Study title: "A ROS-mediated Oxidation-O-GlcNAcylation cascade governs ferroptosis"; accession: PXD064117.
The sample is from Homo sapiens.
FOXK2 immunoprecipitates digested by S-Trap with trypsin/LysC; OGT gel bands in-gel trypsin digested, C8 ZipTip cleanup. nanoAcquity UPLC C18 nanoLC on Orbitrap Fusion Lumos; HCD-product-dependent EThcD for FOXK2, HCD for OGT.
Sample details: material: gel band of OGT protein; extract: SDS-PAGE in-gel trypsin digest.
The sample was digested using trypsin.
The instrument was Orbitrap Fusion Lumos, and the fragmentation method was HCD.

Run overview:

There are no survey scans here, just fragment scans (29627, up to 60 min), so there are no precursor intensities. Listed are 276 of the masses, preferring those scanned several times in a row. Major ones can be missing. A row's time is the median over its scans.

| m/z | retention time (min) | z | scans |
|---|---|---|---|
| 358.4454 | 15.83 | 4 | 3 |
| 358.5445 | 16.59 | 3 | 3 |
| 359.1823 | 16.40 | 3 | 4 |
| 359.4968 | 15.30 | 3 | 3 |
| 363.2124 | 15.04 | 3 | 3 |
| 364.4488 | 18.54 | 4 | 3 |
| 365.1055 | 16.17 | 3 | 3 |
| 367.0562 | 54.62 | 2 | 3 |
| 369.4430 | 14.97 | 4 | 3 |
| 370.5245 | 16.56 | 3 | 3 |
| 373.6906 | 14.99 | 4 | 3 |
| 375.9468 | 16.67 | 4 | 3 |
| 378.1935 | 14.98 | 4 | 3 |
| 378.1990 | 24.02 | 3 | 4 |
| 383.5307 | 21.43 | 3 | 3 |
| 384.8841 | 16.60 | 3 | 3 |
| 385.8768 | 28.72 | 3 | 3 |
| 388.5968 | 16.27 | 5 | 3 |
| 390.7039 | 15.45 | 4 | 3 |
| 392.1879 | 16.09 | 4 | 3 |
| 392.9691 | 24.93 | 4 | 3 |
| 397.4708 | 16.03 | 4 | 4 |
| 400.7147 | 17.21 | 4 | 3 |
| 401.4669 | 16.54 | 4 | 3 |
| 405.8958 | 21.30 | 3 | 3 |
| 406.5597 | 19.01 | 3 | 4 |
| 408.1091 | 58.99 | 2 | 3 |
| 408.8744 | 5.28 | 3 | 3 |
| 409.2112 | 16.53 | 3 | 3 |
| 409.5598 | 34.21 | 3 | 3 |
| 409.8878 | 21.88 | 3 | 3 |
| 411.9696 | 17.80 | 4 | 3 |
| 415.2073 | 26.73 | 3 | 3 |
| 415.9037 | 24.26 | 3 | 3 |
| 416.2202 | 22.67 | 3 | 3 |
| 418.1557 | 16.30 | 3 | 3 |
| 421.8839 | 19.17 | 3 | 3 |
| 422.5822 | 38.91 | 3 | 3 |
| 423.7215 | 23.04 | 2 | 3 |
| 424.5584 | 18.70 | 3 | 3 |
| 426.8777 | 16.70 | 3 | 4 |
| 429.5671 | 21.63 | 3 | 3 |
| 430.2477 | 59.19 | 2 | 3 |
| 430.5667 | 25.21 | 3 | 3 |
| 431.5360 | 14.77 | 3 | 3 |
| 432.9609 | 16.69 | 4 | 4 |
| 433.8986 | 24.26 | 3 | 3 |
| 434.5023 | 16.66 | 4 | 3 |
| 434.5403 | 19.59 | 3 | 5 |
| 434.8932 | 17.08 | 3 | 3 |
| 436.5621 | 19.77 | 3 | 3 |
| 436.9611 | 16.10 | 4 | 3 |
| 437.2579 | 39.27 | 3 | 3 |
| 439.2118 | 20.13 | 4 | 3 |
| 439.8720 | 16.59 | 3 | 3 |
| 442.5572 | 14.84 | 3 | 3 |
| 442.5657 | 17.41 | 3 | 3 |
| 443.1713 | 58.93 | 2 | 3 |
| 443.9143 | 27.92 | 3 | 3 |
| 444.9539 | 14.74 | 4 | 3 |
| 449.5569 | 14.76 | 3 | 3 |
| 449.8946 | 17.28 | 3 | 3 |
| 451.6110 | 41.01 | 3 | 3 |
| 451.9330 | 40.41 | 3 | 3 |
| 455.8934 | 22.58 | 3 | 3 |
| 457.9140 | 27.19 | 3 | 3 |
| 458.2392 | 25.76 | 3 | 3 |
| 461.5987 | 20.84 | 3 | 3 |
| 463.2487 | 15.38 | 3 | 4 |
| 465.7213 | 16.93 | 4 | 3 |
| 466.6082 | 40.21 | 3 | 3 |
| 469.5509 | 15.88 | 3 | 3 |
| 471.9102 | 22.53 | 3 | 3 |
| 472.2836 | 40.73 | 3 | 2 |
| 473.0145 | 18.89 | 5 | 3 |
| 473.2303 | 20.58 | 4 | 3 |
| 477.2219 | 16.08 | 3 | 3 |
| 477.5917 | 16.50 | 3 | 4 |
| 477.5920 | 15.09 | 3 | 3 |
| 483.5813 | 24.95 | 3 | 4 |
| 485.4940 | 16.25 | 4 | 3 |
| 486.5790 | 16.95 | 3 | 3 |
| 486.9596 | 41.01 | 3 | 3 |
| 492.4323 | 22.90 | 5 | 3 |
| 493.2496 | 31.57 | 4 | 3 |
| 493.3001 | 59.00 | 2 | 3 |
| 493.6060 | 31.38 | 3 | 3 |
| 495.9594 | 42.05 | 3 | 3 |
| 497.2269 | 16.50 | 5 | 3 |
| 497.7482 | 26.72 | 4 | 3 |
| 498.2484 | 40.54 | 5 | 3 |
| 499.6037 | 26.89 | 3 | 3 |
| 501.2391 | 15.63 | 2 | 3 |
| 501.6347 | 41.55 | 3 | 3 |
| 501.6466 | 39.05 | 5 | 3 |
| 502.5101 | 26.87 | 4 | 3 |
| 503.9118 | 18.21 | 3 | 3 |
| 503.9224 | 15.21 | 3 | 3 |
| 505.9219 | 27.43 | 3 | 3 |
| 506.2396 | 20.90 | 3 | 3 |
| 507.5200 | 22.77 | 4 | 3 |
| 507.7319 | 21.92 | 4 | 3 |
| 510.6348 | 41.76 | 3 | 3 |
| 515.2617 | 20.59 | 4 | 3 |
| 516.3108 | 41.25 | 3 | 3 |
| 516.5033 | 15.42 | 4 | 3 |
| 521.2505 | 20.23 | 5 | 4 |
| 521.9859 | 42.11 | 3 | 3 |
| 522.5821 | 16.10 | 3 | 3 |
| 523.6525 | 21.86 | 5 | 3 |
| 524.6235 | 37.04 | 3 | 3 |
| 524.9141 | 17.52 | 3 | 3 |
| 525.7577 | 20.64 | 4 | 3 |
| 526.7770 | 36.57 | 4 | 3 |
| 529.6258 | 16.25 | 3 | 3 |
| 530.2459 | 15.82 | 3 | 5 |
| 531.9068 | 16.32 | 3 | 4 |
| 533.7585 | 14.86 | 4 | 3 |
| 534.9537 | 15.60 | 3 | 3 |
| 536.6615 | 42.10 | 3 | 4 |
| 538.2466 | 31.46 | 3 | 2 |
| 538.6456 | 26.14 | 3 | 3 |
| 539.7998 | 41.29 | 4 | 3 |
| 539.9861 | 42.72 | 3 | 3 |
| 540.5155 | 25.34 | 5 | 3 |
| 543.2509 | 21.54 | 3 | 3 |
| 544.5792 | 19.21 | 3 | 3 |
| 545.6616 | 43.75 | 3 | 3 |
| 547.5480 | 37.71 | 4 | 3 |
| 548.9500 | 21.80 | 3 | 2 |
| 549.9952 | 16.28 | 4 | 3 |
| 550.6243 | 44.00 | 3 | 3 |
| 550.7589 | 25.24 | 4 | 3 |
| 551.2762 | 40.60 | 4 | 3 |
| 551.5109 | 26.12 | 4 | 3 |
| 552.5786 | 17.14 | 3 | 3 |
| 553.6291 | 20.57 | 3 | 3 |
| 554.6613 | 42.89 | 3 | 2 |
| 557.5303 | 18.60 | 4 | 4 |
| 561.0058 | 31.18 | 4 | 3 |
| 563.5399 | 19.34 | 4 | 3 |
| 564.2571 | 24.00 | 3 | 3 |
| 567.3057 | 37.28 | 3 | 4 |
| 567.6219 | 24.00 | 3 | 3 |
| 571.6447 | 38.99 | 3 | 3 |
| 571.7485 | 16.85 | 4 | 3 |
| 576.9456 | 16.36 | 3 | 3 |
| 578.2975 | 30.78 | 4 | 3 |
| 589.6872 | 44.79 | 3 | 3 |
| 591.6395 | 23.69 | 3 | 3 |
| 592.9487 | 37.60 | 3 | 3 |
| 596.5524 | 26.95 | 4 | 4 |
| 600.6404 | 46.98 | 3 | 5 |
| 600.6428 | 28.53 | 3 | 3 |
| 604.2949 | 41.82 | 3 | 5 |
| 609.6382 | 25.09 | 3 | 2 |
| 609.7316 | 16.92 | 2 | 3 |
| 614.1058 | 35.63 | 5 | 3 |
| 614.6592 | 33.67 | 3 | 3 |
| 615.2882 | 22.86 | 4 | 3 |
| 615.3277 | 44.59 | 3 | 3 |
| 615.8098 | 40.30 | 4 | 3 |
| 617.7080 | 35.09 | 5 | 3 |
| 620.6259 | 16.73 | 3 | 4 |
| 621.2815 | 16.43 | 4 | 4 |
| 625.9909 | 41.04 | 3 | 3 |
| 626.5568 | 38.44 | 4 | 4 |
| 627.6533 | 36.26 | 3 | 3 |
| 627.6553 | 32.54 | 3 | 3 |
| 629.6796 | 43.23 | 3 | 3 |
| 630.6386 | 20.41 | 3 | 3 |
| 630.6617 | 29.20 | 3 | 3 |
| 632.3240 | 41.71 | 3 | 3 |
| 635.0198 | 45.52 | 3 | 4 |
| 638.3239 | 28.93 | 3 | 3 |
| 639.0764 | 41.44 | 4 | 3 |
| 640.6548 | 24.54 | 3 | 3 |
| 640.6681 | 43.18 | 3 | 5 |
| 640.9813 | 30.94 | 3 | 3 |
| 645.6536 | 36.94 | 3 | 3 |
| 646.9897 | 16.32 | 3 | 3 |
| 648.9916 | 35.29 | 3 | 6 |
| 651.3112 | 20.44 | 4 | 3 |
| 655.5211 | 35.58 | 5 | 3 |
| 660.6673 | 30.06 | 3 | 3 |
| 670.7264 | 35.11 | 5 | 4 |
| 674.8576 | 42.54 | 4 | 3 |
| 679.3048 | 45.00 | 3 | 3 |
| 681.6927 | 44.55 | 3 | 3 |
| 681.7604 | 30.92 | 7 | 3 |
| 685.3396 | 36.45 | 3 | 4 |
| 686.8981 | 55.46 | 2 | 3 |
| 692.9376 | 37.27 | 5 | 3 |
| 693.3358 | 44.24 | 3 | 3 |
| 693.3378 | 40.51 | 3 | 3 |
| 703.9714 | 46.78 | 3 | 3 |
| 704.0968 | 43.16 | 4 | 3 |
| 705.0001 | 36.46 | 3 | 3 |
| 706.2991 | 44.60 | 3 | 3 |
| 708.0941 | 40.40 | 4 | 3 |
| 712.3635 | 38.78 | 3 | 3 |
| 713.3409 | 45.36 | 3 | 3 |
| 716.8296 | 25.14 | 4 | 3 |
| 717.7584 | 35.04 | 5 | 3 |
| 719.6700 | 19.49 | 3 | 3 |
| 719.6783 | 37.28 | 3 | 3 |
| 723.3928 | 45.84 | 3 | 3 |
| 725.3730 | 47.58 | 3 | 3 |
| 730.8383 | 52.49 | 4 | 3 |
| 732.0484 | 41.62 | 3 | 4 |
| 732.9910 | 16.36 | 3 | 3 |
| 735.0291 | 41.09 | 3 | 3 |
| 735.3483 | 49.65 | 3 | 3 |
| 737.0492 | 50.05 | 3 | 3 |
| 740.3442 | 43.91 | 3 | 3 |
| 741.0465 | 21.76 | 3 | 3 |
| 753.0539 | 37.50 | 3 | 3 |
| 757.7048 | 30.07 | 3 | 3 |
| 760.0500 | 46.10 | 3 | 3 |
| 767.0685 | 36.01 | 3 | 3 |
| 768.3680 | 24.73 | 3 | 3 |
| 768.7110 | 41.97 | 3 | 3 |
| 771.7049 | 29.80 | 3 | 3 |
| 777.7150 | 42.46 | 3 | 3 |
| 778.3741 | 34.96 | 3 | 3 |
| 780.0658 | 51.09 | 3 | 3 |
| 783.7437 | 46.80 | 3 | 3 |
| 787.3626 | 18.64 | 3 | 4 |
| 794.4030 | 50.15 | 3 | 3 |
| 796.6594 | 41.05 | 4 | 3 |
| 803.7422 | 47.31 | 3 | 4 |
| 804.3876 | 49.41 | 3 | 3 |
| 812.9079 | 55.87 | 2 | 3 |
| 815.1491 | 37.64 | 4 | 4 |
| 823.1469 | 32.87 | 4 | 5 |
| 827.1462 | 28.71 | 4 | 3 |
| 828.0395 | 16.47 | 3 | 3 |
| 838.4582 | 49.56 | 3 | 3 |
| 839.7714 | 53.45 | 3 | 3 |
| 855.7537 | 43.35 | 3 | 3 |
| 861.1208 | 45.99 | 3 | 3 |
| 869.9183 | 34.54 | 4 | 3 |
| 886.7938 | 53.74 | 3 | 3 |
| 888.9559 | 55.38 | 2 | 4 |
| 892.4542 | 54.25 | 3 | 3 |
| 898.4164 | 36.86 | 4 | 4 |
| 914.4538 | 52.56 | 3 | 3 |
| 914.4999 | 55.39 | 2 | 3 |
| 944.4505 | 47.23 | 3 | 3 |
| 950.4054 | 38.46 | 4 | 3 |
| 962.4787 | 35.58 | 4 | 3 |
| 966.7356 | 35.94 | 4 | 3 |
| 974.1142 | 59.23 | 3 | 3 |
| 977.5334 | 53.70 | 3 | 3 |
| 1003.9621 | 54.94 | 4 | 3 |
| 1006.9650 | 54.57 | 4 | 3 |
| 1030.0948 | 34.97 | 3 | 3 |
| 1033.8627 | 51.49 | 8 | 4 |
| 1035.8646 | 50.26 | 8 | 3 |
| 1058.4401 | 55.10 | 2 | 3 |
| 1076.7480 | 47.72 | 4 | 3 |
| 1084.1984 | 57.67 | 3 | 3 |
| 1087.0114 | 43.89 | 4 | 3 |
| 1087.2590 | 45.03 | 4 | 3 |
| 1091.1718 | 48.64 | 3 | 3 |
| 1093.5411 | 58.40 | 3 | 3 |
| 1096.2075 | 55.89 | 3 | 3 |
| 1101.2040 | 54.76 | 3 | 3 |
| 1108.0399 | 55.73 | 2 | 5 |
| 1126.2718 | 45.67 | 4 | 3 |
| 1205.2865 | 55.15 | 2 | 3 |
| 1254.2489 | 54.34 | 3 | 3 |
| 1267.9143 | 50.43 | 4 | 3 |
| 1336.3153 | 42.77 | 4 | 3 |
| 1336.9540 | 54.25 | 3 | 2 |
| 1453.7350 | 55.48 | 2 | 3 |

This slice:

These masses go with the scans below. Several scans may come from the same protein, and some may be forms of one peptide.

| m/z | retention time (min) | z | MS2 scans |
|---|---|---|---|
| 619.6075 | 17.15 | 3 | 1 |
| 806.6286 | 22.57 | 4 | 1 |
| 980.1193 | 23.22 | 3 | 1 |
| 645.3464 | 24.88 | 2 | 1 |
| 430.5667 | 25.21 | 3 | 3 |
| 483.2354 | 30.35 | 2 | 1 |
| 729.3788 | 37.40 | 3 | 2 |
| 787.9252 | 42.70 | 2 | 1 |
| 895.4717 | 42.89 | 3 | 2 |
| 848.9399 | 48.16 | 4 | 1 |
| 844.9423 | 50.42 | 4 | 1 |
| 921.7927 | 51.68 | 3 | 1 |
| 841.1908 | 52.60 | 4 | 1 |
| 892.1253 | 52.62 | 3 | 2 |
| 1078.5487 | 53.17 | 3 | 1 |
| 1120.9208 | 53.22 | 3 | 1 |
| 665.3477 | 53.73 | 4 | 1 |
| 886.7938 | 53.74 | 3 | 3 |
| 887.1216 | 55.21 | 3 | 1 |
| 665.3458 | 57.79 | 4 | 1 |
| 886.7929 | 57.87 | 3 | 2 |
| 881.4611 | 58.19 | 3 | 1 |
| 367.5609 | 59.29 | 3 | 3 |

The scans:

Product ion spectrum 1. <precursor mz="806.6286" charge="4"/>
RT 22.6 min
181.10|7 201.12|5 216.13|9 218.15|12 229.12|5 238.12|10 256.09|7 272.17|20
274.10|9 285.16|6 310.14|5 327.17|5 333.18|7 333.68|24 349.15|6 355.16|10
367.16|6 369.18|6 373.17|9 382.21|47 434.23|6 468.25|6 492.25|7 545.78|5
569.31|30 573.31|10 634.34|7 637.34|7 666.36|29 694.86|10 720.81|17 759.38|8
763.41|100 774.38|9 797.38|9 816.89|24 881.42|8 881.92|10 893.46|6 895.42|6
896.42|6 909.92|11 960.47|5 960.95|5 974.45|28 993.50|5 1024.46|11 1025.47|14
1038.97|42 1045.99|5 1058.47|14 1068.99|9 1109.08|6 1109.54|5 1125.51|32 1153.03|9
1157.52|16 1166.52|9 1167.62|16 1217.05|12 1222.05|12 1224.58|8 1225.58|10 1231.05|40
Candidate: ERRPGGAGGPPIQDEDEGEEGPTEPPPAEPR (prob. 99%)
Marked peaks:
272.17 → y2
569.31 → y5
285.16 → y5²⁺
666.36 → y6
333.68 → y6²⁺
763.41 → y7
382.21 → y7²⁺
993.50 → y9
545.78 → y10²⁺
1222.05 → y23²⁺
468.25 → b10²⁺
573.31 → b12²⁺
637.34 → b13²⁺
694.86 → b14²⁺
759.38 → b15²⁺
816.89 → b16²⁺
881.42 → b17²⁺
909.92 → b18²⁺
974.45 → b19²⁺
1038.97 → b20²⁺
1166.52 → b23²⁺
1231.05 → b24²⁺
1058.47 → b21-H2O²⁺
1157.52 → b23-H2O²⁺
492.25 → internal PPPAE
881.92 → b17²⁺ M+1

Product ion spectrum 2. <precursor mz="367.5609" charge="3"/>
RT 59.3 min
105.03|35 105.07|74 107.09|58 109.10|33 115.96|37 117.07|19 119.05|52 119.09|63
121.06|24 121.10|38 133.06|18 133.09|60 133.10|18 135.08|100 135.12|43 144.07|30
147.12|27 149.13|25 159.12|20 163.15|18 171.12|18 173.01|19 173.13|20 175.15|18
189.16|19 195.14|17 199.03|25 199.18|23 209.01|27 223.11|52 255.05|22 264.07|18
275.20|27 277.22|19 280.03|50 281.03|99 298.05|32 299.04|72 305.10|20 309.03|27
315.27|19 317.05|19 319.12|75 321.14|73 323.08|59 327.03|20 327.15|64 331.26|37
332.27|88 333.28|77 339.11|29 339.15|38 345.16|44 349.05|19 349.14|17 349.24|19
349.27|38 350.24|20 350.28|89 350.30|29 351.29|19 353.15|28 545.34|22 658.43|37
Candidate: LVTELLSGIR (prob. 60%)
Marked peaks:
545.34 → y5
658.43 → y6

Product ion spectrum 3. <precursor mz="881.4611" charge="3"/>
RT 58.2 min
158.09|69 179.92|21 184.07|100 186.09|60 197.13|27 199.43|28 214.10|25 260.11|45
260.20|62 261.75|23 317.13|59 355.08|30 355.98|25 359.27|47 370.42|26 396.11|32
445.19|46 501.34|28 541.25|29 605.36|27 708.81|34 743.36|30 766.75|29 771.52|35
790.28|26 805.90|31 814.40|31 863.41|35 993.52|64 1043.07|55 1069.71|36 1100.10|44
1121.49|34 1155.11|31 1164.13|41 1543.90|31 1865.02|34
Candidate: NAMQIVGFMDHEAESVLAVVAAVLK (prob. 90%)
Marked peaks:
260.20 → y2
359.27 → y3
501.34 → y5
1069.71 → y11
993.52 → y19²⁺
1043.07 → y20²⁺
186.09 → b2
317.13 → b3
445.19 → b4
1155.11 → y22-NH3²⁺
541.25 → b5-NH3
158.09 → a2
260.11 → internal MQ

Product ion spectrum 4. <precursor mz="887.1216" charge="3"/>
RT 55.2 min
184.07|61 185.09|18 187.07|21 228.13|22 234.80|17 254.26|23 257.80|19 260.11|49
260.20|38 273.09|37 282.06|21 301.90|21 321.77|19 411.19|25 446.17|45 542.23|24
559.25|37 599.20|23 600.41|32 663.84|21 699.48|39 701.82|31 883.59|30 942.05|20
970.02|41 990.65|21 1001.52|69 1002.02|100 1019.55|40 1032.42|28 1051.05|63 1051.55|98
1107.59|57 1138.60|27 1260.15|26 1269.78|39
Candidate: N(deam)AMQIVGFM(ox)DHEAESVLAVVAAVLK (prob. 85%)
Marked peaks:
260.20 → y2
600.41 → y6
699.48 → y7
883.59 → y9
1269.78 → y13
1001.52 → y19²⁺
1051.05 → y20²⁺
1107.59 → y21²⁺
187.07 → b2
446.17 → b4
559.25 → b5
542.23 → b5-NH3
1002.02 → y19²⁺ M+1
1051.55 → y20²⁺ M+1

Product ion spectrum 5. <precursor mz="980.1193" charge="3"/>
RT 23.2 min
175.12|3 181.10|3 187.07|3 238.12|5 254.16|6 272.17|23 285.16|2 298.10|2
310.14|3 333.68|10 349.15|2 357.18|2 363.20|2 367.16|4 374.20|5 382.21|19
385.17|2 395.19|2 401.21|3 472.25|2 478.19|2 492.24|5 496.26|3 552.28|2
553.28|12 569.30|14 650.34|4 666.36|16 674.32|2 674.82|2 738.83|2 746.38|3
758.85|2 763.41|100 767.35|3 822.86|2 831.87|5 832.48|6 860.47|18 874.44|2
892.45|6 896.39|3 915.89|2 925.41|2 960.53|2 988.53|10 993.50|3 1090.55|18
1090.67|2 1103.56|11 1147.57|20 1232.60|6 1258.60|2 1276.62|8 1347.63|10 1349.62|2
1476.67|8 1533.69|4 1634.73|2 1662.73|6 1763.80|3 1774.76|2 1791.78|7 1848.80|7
Relative to scan 1, this peptide measures about 285.15 Da lighter. Shared peaks include that scan's y2, y5, y5²⁺, y6, y6²⁺, y7, y7²⁺ and y9. Moved by the same mass, divided by the ion's charge: scan 1's b14²⁺ to 552.28 (b12²⁺ here), b16²⁺ to 674.32 (b14²⁺ here), b17²⁺ to 738.83 (b15²⁺ here), b18²⁺ to 767.35 (b16²⁺ here), b19²⁺ to 831.87 (b17²⁺ here).
Candidate: RPGGAGGPPIQDEDEGEEGPTEPPPAEPR (prob. 99%)
Marked peaks:
175.12 → y1
272.17 → y2
401.21 → y3
472.25 → y4
569.30 → y5
285.16 → y5²⁺
666.36 → y6
333.68 → y6²⁺
763.41 → y7
382.21 → y7²⁺
892.45 → y8
993.50 → y9
1090.55 → y10
1147.57 → y11
1276.62 → y12
254.16 → b2
496.26 → b6
553.28 → b7
650.34 → b8
374.20 → b9²⁺
860.47 → b10
988.53 → b11
1103.56 → b12
552.28 → b12²⁺
1232.60 → b13
1347.63 → b14
674.32 → b14²⁺
1476.67 → b15
738.83 → b15²⁺
1533.69 → b16
767.35 → b16²⁺
1662.73 → b17
831.87 → b17²⁺
1791.78 → b18
896.39 → b18²⁺
1848.80 → b19
746.38 → y7-NH3
874.44 → y8-H2O
1258.60 → y12-H2O
822.86 → b17-H2O²⁺
1774.76 → b18-NH3
915.89 → b19-H2O²⁺
832.48 → a10
960.53 → a11
187.07 → internal EG
357.18 → internal IQD
363.20 → internal PPPA
385.17 → internal EGPT
395.19 → internal PPAE
492.24 → internal PPPAE
674.82 → b14²⁺ M+1

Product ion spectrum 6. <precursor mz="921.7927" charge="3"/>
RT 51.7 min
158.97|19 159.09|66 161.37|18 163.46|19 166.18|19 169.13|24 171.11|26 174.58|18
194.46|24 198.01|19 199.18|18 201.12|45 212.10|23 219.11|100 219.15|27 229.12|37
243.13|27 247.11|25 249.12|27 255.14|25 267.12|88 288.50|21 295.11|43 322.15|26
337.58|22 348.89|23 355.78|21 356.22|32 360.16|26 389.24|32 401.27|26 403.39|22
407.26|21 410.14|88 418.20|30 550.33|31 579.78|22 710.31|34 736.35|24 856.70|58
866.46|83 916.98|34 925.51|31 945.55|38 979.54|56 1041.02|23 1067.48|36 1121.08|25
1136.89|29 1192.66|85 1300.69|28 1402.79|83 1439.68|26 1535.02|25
Candidate: YMDIEFDFKGDPLGGVISNYLLEK (prob. 90%)
Marked peaks:
389.24 → y3
866.46 → y7
979.54 → y8
1192.66 → y11
1402.79 → y13
925.51 → y17²⁺
1121.08 → y20²⁺
295.11 → b2
410.14 → b3
267.12 → a2
356.22 → internal LLE
360.16 → internal MDI

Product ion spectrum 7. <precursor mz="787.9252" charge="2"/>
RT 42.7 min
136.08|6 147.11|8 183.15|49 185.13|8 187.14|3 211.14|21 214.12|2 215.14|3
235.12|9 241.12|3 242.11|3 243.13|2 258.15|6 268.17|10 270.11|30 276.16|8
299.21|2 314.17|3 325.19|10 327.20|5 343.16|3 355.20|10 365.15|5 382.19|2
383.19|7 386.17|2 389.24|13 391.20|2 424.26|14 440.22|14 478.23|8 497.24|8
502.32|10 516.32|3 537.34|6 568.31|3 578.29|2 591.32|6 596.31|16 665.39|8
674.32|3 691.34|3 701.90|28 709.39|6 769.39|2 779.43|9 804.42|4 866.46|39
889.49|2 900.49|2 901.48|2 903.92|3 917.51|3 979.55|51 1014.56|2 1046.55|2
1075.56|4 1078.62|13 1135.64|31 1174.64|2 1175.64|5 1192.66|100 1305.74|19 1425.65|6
Relative to scan 6, the neutral mass is about 1188.52 Da lighter. The peaks in common include that scan's y3, y7, y8 and y11.
Candidate: GDPLGGVISNYLLEK (prob. 99%)
Marked peaks:
147.11 → y1
276.16 → y2
389.24 → y3
502.32 → y4
665.39 → y5
779.43 → y6
866.46 → y7
979.55 → y8
1078.62 → y9
1135.64 → y10
1192.66 → y11
1305.74 → y12
701.90 → y13²⁺
270.11 → b3
383.19 → b4
440.22 → b5
497.24 → b6
596.31 → b7
709.39 → b8
258.15 → y2-H2O
1175.64 → y11-NH3
578.29 → b7-H2O
242.11 → a3
355.20 → a4
568.31 → a7
183.15 → internal PL-CO
211.14 → internal PL
214.12 → internal GGV
215.14 → internal LE-CO
243.13 → internal LE
268.17 → internal PLG
325.19 → internal PLGG
327.20 → internal LGGV
365.15 → internal SNY
391.20 → internal NYL
424.26 → internal PLGGV
478.23 → internal ISNY
537.34 → internal PLGGVI
136.08 → Imm-Y

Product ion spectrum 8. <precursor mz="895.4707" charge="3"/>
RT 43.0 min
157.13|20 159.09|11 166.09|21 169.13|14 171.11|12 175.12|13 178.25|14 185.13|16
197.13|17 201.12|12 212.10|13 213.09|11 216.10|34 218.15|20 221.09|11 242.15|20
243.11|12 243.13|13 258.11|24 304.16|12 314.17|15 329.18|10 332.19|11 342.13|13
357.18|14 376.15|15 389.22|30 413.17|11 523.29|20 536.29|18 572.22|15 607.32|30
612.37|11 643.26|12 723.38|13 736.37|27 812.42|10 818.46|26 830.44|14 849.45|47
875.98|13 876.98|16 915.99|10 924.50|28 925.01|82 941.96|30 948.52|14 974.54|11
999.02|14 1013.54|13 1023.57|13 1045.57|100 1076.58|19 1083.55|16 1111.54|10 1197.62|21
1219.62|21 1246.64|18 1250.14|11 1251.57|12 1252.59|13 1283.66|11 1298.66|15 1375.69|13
Candidate: GAEVNQVKEQLLQ(deam)SNPVLEAFGNAK (prob. 60%); GAEVNQVKEQLLQSNPVLEAFGNAK selected as M+1 (prob. 10%); GAEVN(deam)QVKEQLLQSNPVLEAFGNAK (prob. 10%)
Marked peaks (top candidate):
218.15 → y2
332.19 → y3
389.22 → y4
536.29 → y5
607.32 → y6
304.16 → y6²⁺
736.37 → y7
849.45 → y8
948.52 → y9
1045.57 → y10
523.29 → y10²⁺
1246.64 → y12
1375.69 → y13
258.11 → b3
357.18 → b4
1083.55 → b10
201.12 → y2-NH3
329.18 → a4
243.11 → internal GNA
314.17 → internal LEA

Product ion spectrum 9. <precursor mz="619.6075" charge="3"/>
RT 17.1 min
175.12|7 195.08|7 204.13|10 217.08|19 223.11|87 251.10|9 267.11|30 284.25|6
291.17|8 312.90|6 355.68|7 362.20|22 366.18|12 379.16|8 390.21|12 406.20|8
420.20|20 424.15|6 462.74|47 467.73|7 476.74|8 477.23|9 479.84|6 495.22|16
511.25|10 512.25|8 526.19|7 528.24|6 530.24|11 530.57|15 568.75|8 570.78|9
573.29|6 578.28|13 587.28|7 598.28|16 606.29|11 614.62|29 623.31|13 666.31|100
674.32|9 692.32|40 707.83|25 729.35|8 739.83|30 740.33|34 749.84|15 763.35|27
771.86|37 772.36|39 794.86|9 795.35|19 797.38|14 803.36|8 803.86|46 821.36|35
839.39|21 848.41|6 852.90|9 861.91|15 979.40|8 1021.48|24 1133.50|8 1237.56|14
Candidate: SYQM(ox)PVRDEESESQR (prob. 99%)
Marked peaks:
175.12 → y1
390.21 → y3
606.29 → y5
979.40 → y8
666.31 → y11²⁺
739.83 → y12²⁺
803.86 → y13²⁺
251.10 → b2
379.16 → b3
526.19 → b4
707.83 → y12-CH4SO²⁺
771.86 → y13-CH4SO²⁺
794.86 → y13-H2O²⁺
795.35 → y13-NH3²⁺
223.11 → a2
598.28 → precursor-CH4SO³⁺
740.33 → y12²⁺ M+1
772.36 → y13-CH4SO²⁺ M+1

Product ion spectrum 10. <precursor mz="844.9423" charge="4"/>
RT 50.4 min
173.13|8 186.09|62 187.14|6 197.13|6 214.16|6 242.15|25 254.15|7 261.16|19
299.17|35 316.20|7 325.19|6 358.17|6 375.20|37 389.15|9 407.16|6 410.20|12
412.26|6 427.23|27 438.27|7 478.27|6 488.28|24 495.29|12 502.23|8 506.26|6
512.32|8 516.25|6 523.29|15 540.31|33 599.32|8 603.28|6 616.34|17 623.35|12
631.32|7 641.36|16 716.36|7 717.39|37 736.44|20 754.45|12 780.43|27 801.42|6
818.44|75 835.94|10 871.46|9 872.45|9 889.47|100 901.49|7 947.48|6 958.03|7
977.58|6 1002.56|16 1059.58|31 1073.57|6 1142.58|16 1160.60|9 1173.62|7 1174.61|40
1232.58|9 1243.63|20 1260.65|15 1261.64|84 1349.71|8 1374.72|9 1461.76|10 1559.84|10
Candidate: TSLLDNM(ox)IGVGDMVLLEPLNEETFINNLKK (prob. 50%); TSLLDNMIGVGDM(ox)VLLEPLNEETFINNLKK (prob. 10%)
Marked peaks (top candidate):
977.58 → y8
1349.71 → y11
1559.84 → y13
780.43 → y13²⁺
901.49 → y15²⁺
958.03 → y16²⁺
1232.58 → b12
835.94 → y14-H2O²⁺

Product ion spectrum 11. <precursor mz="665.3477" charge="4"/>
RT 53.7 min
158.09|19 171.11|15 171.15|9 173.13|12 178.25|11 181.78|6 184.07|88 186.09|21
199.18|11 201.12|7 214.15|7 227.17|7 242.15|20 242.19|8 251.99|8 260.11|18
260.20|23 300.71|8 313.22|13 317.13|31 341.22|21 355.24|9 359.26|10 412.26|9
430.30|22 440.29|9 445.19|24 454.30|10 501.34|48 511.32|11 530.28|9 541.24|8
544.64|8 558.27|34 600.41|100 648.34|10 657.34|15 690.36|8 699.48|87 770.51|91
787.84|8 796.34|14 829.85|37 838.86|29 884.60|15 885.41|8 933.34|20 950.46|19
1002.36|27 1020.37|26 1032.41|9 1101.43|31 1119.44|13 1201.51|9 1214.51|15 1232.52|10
Relative to scan 4, this peptide measures about 0.98 Da lighter. Recurring here: that scan's y2, y6 and y7. Moved by the same mass: that scan's b2 to 186.09, b4 to 445.19, b5 to 558.27.
Candidate: NAMQIVGFM(ox)DHEAESVLAVVAAVLK (prob. 99%)
Marked peaks:
260.20 → y2
359.26 → y3
430.30 → y4
501.34 → y5
600.41 → y6
300.71 → y6²⁺
699.48 → y7
770.51 → y8
186.09 → b2
317.13 → b3
445.19 → b4
558.27 → b5
657.34 → b6
838.86 → b15²⁺
242.19 → y2-H2O
541.24 → b5-NH3
829.85 → b15-H2O²⁺
158.09 → a2
530.28 → a5
171.11 → internal AV
214.15 → internal QI-CO
242.15 → internal QI
260.11 → internal MQ
341.22 → internal QIV
355.24 → internal AAVL

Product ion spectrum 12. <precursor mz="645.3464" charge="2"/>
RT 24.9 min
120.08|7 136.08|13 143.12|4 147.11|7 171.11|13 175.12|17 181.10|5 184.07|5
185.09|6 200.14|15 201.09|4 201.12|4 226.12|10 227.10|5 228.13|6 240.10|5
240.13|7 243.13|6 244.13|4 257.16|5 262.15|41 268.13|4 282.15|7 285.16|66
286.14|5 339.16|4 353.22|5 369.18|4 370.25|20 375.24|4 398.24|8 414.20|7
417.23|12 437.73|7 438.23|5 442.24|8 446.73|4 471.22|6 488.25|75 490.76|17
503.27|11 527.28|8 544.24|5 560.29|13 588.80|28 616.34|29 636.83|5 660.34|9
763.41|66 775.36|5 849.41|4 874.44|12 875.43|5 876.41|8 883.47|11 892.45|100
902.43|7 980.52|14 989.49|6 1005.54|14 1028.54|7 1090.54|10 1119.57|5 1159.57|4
Candidate: LGNIEFKPESR (prob. 99%)
Marked peaks:
175.12 → y1
262.15 → y2
488.25 → y4
616.34 → y5
763.41 → y6
892.45 → y7
446.73 → y7²⁺
1005.54 → y8
503.27 → y8²⁺
1119.57 → y9
560.29 → y9²⁺
588.80 → y10²⁺
171.11 → b2
285.16 → b3
398.24 → b4
527.28 → b5
1028.54 → b9
471.22 → y4-NH3
874.44 → y7-H2O
875.43 → y7-NH3
437.73 → y7-H2O²⁺
1159.57 → y10-NH3
268.13 → b3-NH3
143.12 → a2
257.16 → a3
370.25 → a4
636.83 → precursor-NH3²⁺
200.14 → internal NI-CO
227.10 → internal PE
228.13 → internal NI
243.13 → internal IE
414.20 → internal GNIE
120.08 → Imm-F

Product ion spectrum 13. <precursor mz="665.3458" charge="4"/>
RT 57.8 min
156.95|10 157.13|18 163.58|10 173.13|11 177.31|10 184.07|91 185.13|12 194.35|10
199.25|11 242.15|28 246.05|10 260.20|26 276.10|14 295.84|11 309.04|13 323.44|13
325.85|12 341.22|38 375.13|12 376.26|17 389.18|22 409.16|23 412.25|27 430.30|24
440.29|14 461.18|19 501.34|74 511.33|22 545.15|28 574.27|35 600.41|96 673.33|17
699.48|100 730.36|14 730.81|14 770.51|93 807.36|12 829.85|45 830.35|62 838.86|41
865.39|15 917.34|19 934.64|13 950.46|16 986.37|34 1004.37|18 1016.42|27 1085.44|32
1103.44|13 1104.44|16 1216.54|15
The same precursor as scan 11, but 4 min later. A modification may sit on another residue here, which would move the fragments between the two sites. The peaks in common include that scan's b15²⁺, y2, y4, y5, y6, y7 and y8.
Candidate: NAM(ox)QIVGFMDHEAESVLAVVAAVLK (prob. 99%)
Marked peaks:
260.20 → y2
430.30 → y4
501.34 → y5
600.41 → y6
699.48 → y7
770.51 → y8
461.18 → b4
574.27 → b5
673.33 → b6
730.36 → b7
838.86 → b15²⁺
829.85 → b15-H2O²⁺
157.13 → internal LA-CO
185.13 → internal LA
242.15 → internal QI
276.10 → internal M(ox)Q
341.22 → internal QIV
389.18 → internal M(ox)QI
830.35 → b15-H2O²⁺ M+1

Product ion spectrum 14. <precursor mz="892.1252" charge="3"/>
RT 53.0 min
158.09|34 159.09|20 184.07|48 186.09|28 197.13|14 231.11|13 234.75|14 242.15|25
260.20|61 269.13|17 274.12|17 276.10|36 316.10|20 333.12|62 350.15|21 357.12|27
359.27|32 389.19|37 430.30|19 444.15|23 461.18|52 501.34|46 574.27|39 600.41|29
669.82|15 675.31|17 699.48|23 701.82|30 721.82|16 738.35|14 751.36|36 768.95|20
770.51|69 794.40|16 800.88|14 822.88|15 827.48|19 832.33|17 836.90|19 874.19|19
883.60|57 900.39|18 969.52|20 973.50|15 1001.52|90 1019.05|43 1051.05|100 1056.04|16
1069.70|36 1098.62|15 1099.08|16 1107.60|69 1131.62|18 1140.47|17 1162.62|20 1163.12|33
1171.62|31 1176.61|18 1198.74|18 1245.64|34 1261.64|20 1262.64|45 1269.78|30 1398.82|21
Relative to scan 11, the neutral mass is about 15.99 Da heavier. Shared peaks include that scan's b2, y2, y3, y4, y5, y6, y7 and y8. Moved by the same mass: scan 11's b3 to 333.12, b4 to 461.18, b5 to 574.27.
Candidate: NAM(ox)QIVGFM(ox)DHEAESVLAVVAAVLK (prob. 99%)
Marked peaks:
260.20 → y2
359.27 → y3
430.30 → y4
501.34 → y5
600.41 → y6
699.48 → y7
770.51 → y8
883.60 → y9
1069.70 → y11
1198.74 → y12
1269.78 → y13
1398.82 → y14
1001.52 → y19²⁺
1051.05 → y20²⁺
1107.60 → y21²⁺
1171.62 → y22²⁺
186.09 → b2
333.12 → b3
461.18 → b4
574.27 → b5
969.52 → y19-CH4SO²⁺
1019.05 → y20-CH4SO²⁺
1099.08 → y21-NH3²⁺
1162.62 → y22-H2O²⁺
1163.12 → y22-NH3²⁺
269.13 → b3-CH4SO
316.10 → b3-NH3
444.15 → b4-NH3
158.09 → a2
242.15 → internal QI
276.10 → internal M(ox)Q
389.19 → internal M(ox)QI

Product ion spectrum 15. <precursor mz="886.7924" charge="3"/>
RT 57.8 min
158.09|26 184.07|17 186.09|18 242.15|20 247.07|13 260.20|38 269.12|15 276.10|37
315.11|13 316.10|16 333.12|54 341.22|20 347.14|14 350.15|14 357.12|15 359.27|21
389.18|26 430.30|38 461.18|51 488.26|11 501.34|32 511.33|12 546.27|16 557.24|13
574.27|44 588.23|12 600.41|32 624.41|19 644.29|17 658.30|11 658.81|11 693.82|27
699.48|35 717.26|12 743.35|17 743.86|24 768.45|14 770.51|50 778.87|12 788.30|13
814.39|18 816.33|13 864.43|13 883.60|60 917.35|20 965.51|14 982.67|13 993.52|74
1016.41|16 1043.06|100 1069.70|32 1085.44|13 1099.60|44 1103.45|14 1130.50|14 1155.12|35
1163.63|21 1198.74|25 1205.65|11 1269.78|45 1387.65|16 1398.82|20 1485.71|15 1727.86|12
The same neutral mass as scan 13, in a different charge state and at about the same time. The peaks in common include that scan's b4, b5, y2, y4, y5, y6, y7 and y8.
Candidate: NAM(ox)QIVGFMDHEAESVLAVVAAVLK (prob. 99%)
Marked peaks:
260.20 → y2
359.27 → y3
430.30 → y4
501.34 → y5
600.41 → y6
699.48 → y7
770.51 → y8
883.60 → y9
982.67 → y10
1069.70 → y11
1198.74 → y12
1269.78 → y13
1398.82 → y14
768.45 → y15²⁺
993.52 → y19²⁺
1043.06 → y20²⁺
1099.60 → y21²⁺
1163.63 → y22²⁺
186.09 → b2
333.12 → b3
461.18 → b4
574.27 → b5
1155.12 → y22-NH3²⁺
269.12 → b3-CH4SO
315.11 → b3-H2O
316.10 → b3-NH3
557.24 → b5-NH3
158.09 → a2
546.27 → a5
242.15 → internal QI
247.07 → internal MD
276.10 → internal M(ox)Q
341.22 → internal QIV
347.14 → internal AM(ox)Q
389.18 → internal M(ox)QI
488.26 → internal M(ox)QIV

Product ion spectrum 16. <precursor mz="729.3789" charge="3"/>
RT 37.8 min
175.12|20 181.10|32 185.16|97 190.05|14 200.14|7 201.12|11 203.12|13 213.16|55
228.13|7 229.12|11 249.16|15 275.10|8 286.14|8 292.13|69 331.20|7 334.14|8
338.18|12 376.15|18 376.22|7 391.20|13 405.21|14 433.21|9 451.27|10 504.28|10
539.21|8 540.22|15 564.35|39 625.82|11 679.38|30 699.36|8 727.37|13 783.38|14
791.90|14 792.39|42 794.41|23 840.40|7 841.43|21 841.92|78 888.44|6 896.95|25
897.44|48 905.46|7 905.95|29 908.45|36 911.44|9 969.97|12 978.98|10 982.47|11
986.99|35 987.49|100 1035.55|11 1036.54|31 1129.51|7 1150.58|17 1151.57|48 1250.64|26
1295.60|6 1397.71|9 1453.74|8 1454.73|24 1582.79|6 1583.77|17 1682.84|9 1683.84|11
Candidate: VLYQVEGFVDKNN(deam)DLLYR (prob. 95%)
Marked peaks:
175.12 → y1
338.18 → y2
451.27 → y3
564.35 → y4
679.38 → y5
794.41 → y6
908.45 → y7
1036.54 → y8
1151.57 → y9
1250.64 → y10
625.82 → y10²⁺
1397.71 → y11
699.36 → y11²⁺
1454.73 → y12
1583.77 → y13
792.39 → y13²⁺
1682.84 → y14
841.92 → y14²⁺
905.95 → y15²⁺
987.49 → y16²⁺
213.16 → b2
376.22 → b3
504.28 → b4
1035.55 → b9
1150.58 → b10
783.38 → y13-H2O²⁺
896.95 → y15-H2O²⁺
897.44 → y15-NH3²⁺
978.98 → y16-NH3²⁺
185.16 → a2
200.14 → internal QV-CO
201.12 → internal VE-CO
228.13 → internal QV
229.12 → internal VE
286.14 → internal VEG
292.13 → internal YQ
334.14 → internal EGF
391.20 → internal YQV
405.21 → internal LYQ
433.21 → internal VEGF
1683.84 → y14 M+1

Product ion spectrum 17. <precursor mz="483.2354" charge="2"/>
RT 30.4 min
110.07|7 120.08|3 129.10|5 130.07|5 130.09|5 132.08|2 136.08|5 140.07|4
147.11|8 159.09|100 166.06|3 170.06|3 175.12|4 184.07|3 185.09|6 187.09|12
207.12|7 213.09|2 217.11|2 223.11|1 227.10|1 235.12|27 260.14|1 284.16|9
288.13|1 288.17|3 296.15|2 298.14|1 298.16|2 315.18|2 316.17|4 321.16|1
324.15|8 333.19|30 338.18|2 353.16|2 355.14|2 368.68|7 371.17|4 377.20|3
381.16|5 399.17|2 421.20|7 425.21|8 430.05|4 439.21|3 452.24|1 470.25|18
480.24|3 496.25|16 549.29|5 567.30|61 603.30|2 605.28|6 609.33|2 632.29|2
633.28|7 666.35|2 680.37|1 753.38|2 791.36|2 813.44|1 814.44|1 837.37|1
Candidate: (pyro)-QTWPHWK (prob. 99%)
Marked peaks:
147.11 → y1
333.19 → y2
470.25 → y3
567.30 → y4
284.16 → y4²⁺
753.38 → y5
377.20 → y5²⁺
213.09 → b2
399.17 → b3
633.28 → b5
129.10 → y1-H2O
130.09 → y1-NH3
315.18 → y2-H2O
316.17 → y2-NH3
452.24 → y3-H2O
549.29 → y4-H2O
368.68 → y5-NH3²⁺
381.16 → b3-H2O
185.09 → a2
371.17 → a3
605.28 → a5
207.12 → internal PH-CO
235.12 → internal PH
260.14 → internal TW-CO
288.13 → internal TW
296.15 → internal HW-CO
324.15 → internal HW
421.20 → internal WPH
110.07 → Imm-H
159.09 → Imm-W

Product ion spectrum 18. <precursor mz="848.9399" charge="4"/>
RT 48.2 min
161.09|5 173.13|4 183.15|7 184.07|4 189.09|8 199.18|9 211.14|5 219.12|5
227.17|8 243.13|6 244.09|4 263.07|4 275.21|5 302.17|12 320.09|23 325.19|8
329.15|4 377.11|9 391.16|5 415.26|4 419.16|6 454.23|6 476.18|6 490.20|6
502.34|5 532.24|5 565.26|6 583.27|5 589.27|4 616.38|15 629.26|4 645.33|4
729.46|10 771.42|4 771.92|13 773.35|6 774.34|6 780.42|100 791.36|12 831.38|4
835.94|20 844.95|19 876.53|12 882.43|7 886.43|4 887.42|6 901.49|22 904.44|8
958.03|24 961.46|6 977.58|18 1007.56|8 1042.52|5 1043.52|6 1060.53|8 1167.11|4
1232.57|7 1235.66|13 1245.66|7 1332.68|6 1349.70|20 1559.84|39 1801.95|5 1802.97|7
Candidate: TSLLDNM(ox)IGVGDM(ox)VLLEPLNEETFINNLKK (prob. 99%)
Marked peaks:
275.21 → y2
502.34 → y4
616.38 → y5
729.46 → y6
876.53 → y7
977.58 → y8
1235.66 → y10
1349.70 → y11
1559.84 → y13
780.42 → y13²⁺
844.95 → y14²⁺
901.49 → y15²⁺
958.03 → y16²⁺
1007.56 → y17²⁺
1167.11 → y20²⁺
189.09 → b2
302.17 → b3
415.26 → b4
791.36 → b7
904.44 → b8
961.46 → b9
1060.53 → b10
1232.57 → b12
1332.68 → y11-NH3
771.42 → y13-H2O²⁺
771.92 → y13-NH3²⁺
835.94 → y14-H2O²⁺
773.35 → b7-H2O
886.43 → b8-H2O
887.42 → b8-NH3
1042.52 → b10-H2O
1043.52 → b10-NH3
161.09 → a2
183.15 → internal PL-CO
199.18 → internal LL-CO
211.14 → internal PL
227.17 → internal LL
243.13 → internal LE
244.09 → internal NE
263.07 → internal DM(ox)
320.09 → internal GDM(ox)
325.19 → internal PLN
329.15 → internal GVGD
377.11 → internal DNM(ox)
419.16 → internal VGDM(ox)
454.23 → internal EPLN
490.20 → internal LDNM(ox)
583.27 → internal PLNEE

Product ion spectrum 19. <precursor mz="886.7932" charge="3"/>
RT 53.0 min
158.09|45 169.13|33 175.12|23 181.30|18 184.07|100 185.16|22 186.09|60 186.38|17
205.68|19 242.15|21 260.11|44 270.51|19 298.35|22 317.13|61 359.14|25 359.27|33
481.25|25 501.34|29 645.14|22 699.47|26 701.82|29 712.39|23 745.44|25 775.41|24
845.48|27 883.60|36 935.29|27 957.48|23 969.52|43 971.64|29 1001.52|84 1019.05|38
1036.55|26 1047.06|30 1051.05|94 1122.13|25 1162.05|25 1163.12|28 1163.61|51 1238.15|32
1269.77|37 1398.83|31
Same precursor as scan 15, but 5 min earlier. A modification may sit on another residue here, which would move the fragments between the two sites. The peaks in common include that scan's b2, y3, y5, y7, y9, y13 and y14.
Candidate: NAMQIVGFM(ox)DHEAESVLAVVAAVLK (prob. 90%)
Marked peaks:
359.27 → y3
501.34 → y5
699.47 → y7
883.60 → y9
1269.77 → y13
1398.83 → y14
1001.52 → y19²⁺
1051.05 → y20²⁺
186.09 → b2
317.13 → b3
969.52 → y19-CH4SO²⁺
1163.12 → y22-NH3²⁺
158.09 → a2
242.15 → internal VAA

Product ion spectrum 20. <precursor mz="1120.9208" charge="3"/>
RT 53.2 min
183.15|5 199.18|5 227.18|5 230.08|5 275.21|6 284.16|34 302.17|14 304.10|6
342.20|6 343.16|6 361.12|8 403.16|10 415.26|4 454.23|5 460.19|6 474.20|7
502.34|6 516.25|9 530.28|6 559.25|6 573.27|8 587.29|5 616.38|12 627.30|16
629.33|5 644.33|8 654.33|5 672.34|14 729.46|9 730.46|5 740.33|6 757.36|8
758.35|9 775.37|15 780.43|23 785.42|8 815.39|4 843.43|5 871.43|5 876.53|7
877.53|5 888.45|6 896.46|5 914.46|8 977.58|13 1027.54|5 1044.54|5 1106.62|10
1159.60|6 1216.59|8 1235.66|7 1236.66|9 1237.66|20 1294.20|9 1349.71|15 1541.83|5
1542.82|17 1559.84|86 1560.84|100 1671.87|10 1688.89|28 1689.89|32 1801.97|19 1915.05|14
Relative to scan 18, this peptide measures about 31.99 Da lighter. Recurring here: that scan's y5, y6, y7, y8, y10, y11, y13 and y13²⁺.
Candidate: TSLLDNMIGVGDMVLLEPLNEETFINNLKK (prob. 99%)
Marked peaks:
275.21 → y2
502.34 → y4
616.38 → y5
729.46 → y6
876.53 → y7
977.58 → y8
1106.62 → y9
1235.66 → y10
1349.71 → y11
1559.84 → y13
780.43 → y13²⁺
1688.89 → y14
1801.97 → y15
1915.05 → y16
302.17 → b3
415.26 → b4
530.28 → b5
775.37 → b7
888.45 → b8
1044.54 → b10
1216.59 → b12
1541.83 → y13-H2O
1542.82 → y13-NH3
1671.87 → y14-NH3
284.16 → b3-H2O
627.30 → b6-NH3
757.36 → b7-H2O
758.35 → b7-NH3
871.43 → b8-NH3
199.18 → internal LL-CO
227.18 → internal LL
230.08 → internal DN
304.10 → internal GDM
342.20 → internal LLD
343.16 → internal LDN
361.12 → internal DNM
403.16 → internal VGDM
454.23 → internal EPLN
474.20 → internal LDNM
1236.66 → y10 M+1
1560.84 → y13 M+1
1689.89 → y14 M+1

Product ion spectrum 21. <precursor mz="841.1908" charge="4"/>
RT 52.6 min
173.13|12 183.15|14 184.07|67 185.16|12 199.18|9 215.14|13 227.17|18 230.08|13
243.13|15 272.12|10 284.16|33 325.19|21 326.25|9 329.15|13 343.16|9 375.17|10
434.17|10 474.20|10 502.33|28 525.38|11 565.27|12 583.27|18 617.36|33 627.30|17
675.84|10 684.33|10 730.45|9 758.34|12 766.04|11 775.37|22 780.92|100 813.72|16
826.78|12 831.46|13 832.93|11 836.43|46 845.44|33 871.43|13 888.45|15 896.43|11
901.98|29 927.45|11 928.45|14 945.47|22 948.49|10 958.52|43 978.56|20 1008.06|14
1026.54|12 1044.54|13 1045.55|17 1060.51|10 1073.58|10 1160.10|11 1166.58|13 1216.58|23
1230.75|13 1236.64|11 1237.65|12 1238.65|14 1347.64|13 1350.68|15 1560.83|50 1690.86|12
Compared with scan 20, the neutral mass is about 0.99 Da heavier. Recurring here: scan 20's b7, b8, b10, b12 and y4. Shifted by that mass: scan 20's y5 to 617.36, y6 to 730.45, y8 to 978.56, y10 to 1236.64, y11 to 1350.68.
Candidate: TSLLDNMIGVGDMVLLEPLNEETFIN(deam)NLKK (prob. 95%)
Marked peaks:
502.33 → y4
617.36 → y5
730.45 → y6
978.56 → y8
1236.64 → y10
1350.68 → y11
675.84 → y11²⁺
1560.83 → y13
780.92 → y13²⁺
845.44 → y14²⁺
901.98 → y15²⁺
958.52 → y16²⁺
1008.06 → y17²⁺
1073.58 → y18²⁺
1237.65 → y22²⁺
775.37 → b7
888.45 → b8
945.47 → b9
1044.54 → b10
1216.58 → b12
1347.64 → b13
836.43 → y14-H2O²⁺
284.16 → b3-H2O
627.30 → b6-NH3
758.34 → b7-NH3
871.43 → b8-NH3
927.45 → b9-H2O
928.45 → b9-NH3
1026.54 → b10-H2O
199.18 → internal LL-CO
215.14 → internal LE-CO
227.17 → internal LL
230.08 → internal DN
243.13 → internal LE
272.12 → internal VGD
325.19 → internal PLN
326.25 → internal VLL
329.15 → internal GVGD
343.16 → internal LDN
474.20 → internal LDNM
583.27 → internal PLNEE

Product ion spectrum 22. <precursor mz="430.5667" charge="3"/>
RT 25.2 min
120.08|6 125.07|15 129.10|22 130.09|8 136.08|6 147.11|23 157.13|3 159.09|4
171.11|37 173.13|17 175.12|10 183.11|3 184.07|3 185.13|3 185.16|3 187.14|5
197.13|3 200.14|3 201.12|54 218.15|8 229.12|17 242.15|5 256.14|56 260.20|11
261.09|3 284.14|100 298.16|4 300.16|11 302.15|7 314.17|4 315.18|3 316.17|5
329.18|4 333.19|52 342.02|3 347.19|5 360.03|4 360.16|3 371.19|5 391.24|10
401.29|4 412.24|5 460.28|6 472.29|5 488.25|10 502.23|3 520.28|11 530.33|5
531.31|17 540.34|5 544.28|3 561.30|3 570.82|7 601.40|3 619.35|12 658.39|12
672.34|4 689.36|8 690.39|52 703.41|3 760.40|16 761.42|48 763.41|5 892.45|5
The same neutral mass as scan 12, at another charge and at about the same time. Recurring here: scan 12's b2, y1, y4, y6 and y7.
Candidate: LGNIEFKPESR (prob. 90%)
Marked peaks:
175.12 → y1
488.25 → y4
763.41 → y6
892.45 → y7
171.11 → b2
120.08 → Imm-F

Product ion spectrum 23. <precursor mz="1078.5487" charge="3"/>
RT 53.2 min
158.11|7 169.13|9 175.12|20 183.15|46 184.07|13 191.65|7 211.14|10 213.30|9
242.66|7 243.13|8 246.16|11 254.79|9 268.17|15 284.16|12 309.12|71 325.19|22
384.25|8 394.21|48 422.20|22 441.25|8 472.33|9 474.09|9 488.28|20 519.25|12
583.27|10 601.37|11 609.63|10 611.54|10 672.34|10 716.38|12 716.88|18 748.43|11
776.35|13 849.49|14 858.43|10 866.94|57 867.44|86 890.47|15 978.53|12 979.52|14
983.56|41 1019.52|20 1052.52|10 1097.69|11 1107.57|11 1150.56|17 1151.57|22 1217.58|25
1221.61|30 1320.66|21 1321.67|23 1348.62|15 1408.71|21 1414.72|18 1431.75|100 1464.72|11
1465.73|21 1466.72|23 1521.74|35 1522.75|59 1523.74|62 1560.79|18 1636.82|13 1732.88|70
Candidate: TSLLDN(deam)MIGVGDMVLLEPLNEETFINNLK (prob. 80%)
Marked peaks:
488.28 → y4
601.37 → y5
748.43 → y6
849.49 → y7
978.53 → y8
1107.57 → y9
1221.61 → y10
1431.75 → y12
716.38 → y12²⁺
1466.72 → y26²⁺
776.35 → b7
1217.58 → b12
1348.62 → b13
1414.72 → y12-NH3
284.16 → b3-H2O
325.19 → internal PLN
583.27 → internal PLNEE
716.88 → y12²⁺ M+1

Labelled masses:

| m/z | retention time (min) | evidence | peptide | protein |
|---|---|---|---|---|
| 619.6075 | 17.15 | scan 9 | SYQM(ox)PVRDEESESQR | PPP1R12C |
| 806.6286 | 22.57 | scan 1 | ERRPGGAGGPPIQDEDEGEEGPTEPPPAEPR | PPP1R12C |
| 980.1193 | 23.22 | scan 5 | RPGGAGGPPIQDEDEGEEGPTEPPPAEPR | PPP1R12C |
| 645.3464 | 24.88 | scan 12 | LGNIEFKPESR | MYO1B |
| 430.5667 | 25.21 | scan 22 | LGNIEFKPESR | MYO1B |
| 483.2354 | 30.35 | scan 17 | (pyro)-QTWPHWK | MYO1B |
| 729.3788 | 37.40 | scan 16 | VLYQVEGFVDKNN(deam)DLLYR | MYO1B |
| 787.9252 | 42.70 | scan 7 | GDPLGGVISNYLLEK | MYO1B |
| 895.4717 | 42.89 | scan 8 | GAEVNQVKEQLLQ(deam)SNPVLEAFGNAK (uncertain) | MYO1B, if the peptide is right |
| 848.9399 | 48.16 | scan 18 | TSLLDNM(ox)IGVGDM(ox)VLLEPLNEETFINNLKK | MYO1B |
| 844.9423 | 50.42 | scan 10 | TSLLDNM(ox)IGVGDMVLLEPLNEETFINNLKK (uncertain) | MYO1B, if the peptide is right |
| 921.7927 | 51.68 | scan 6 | YMDIEFDFKGDPLGGVISNYLLEK | MYO1B |
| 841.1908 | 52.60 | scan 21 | TSLLDNMIGVGDMVLLEPLNEETFIN(deam)NLKK | MYO1B |
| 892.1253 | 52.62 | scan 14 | NAM(ox)QIVGFM(ox)DHEAESVLAVVAAVLK | MYO1B |
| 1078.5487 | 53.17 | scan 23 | TSLLDN(deam)MIGVGDMVLLEPLNEETFINNLK (uncertain) | MYO1B, if the peptide is right |
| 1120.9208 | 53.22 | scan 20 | TSLLDNMIGVGDMVLLEPLNEETFINNLKK | MYO1B |
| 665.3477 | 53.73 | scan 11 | NAMQIVGFM(ox)DHEAESVLAVVAAVLK | MYO1B |
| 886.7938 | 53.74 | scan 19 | NAMQIVGFM(ox)DHEAESVLAVVAAVLK | MYO1B |
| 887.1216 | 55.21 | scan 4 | N(deam)AMQIVGFM(ox)DHEAESVLAVVAAVLK | MYO1B |
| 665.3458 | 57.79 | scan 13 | NAM(ox)QIVGFMDHEAESVLAVVAAVLK | MYO1B |
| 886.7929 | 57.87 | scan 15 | NAM(ox)QIVGFMDHEAESVLAVVAAVLK | MYO1B |
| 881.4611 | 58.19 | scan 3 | NAMQIVGFMDHEAESVLAVVAAVLK | MYO1B |
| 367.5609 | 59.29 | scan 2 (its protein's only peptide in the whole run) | LVTELLSGIR (uncertain) | ABCC10, if the peptide is right (rests on one peptide) |

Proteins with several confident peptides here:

- Scans 1, 5 and 9: 3 peptides of Protein phosphatase 1 regulatory subunit 12C (PPP1R12C, Q9BZL4). These scans cover residues 362-392 and 532-546 of its 782 residues.
- Scans 3, 4, 6, 7, 11, 12, 13, 14, 15, 16, 17, 18, 19, 20, 21 and 22: 7 peptides of Unconventional myosin-Ib (MYO1B, O43795). These scans cover residues 8-37, 169-192, 256-291, 519-536 and 651-657 of its 1136 residues. Scans 8, 10 and 23 may belong here too.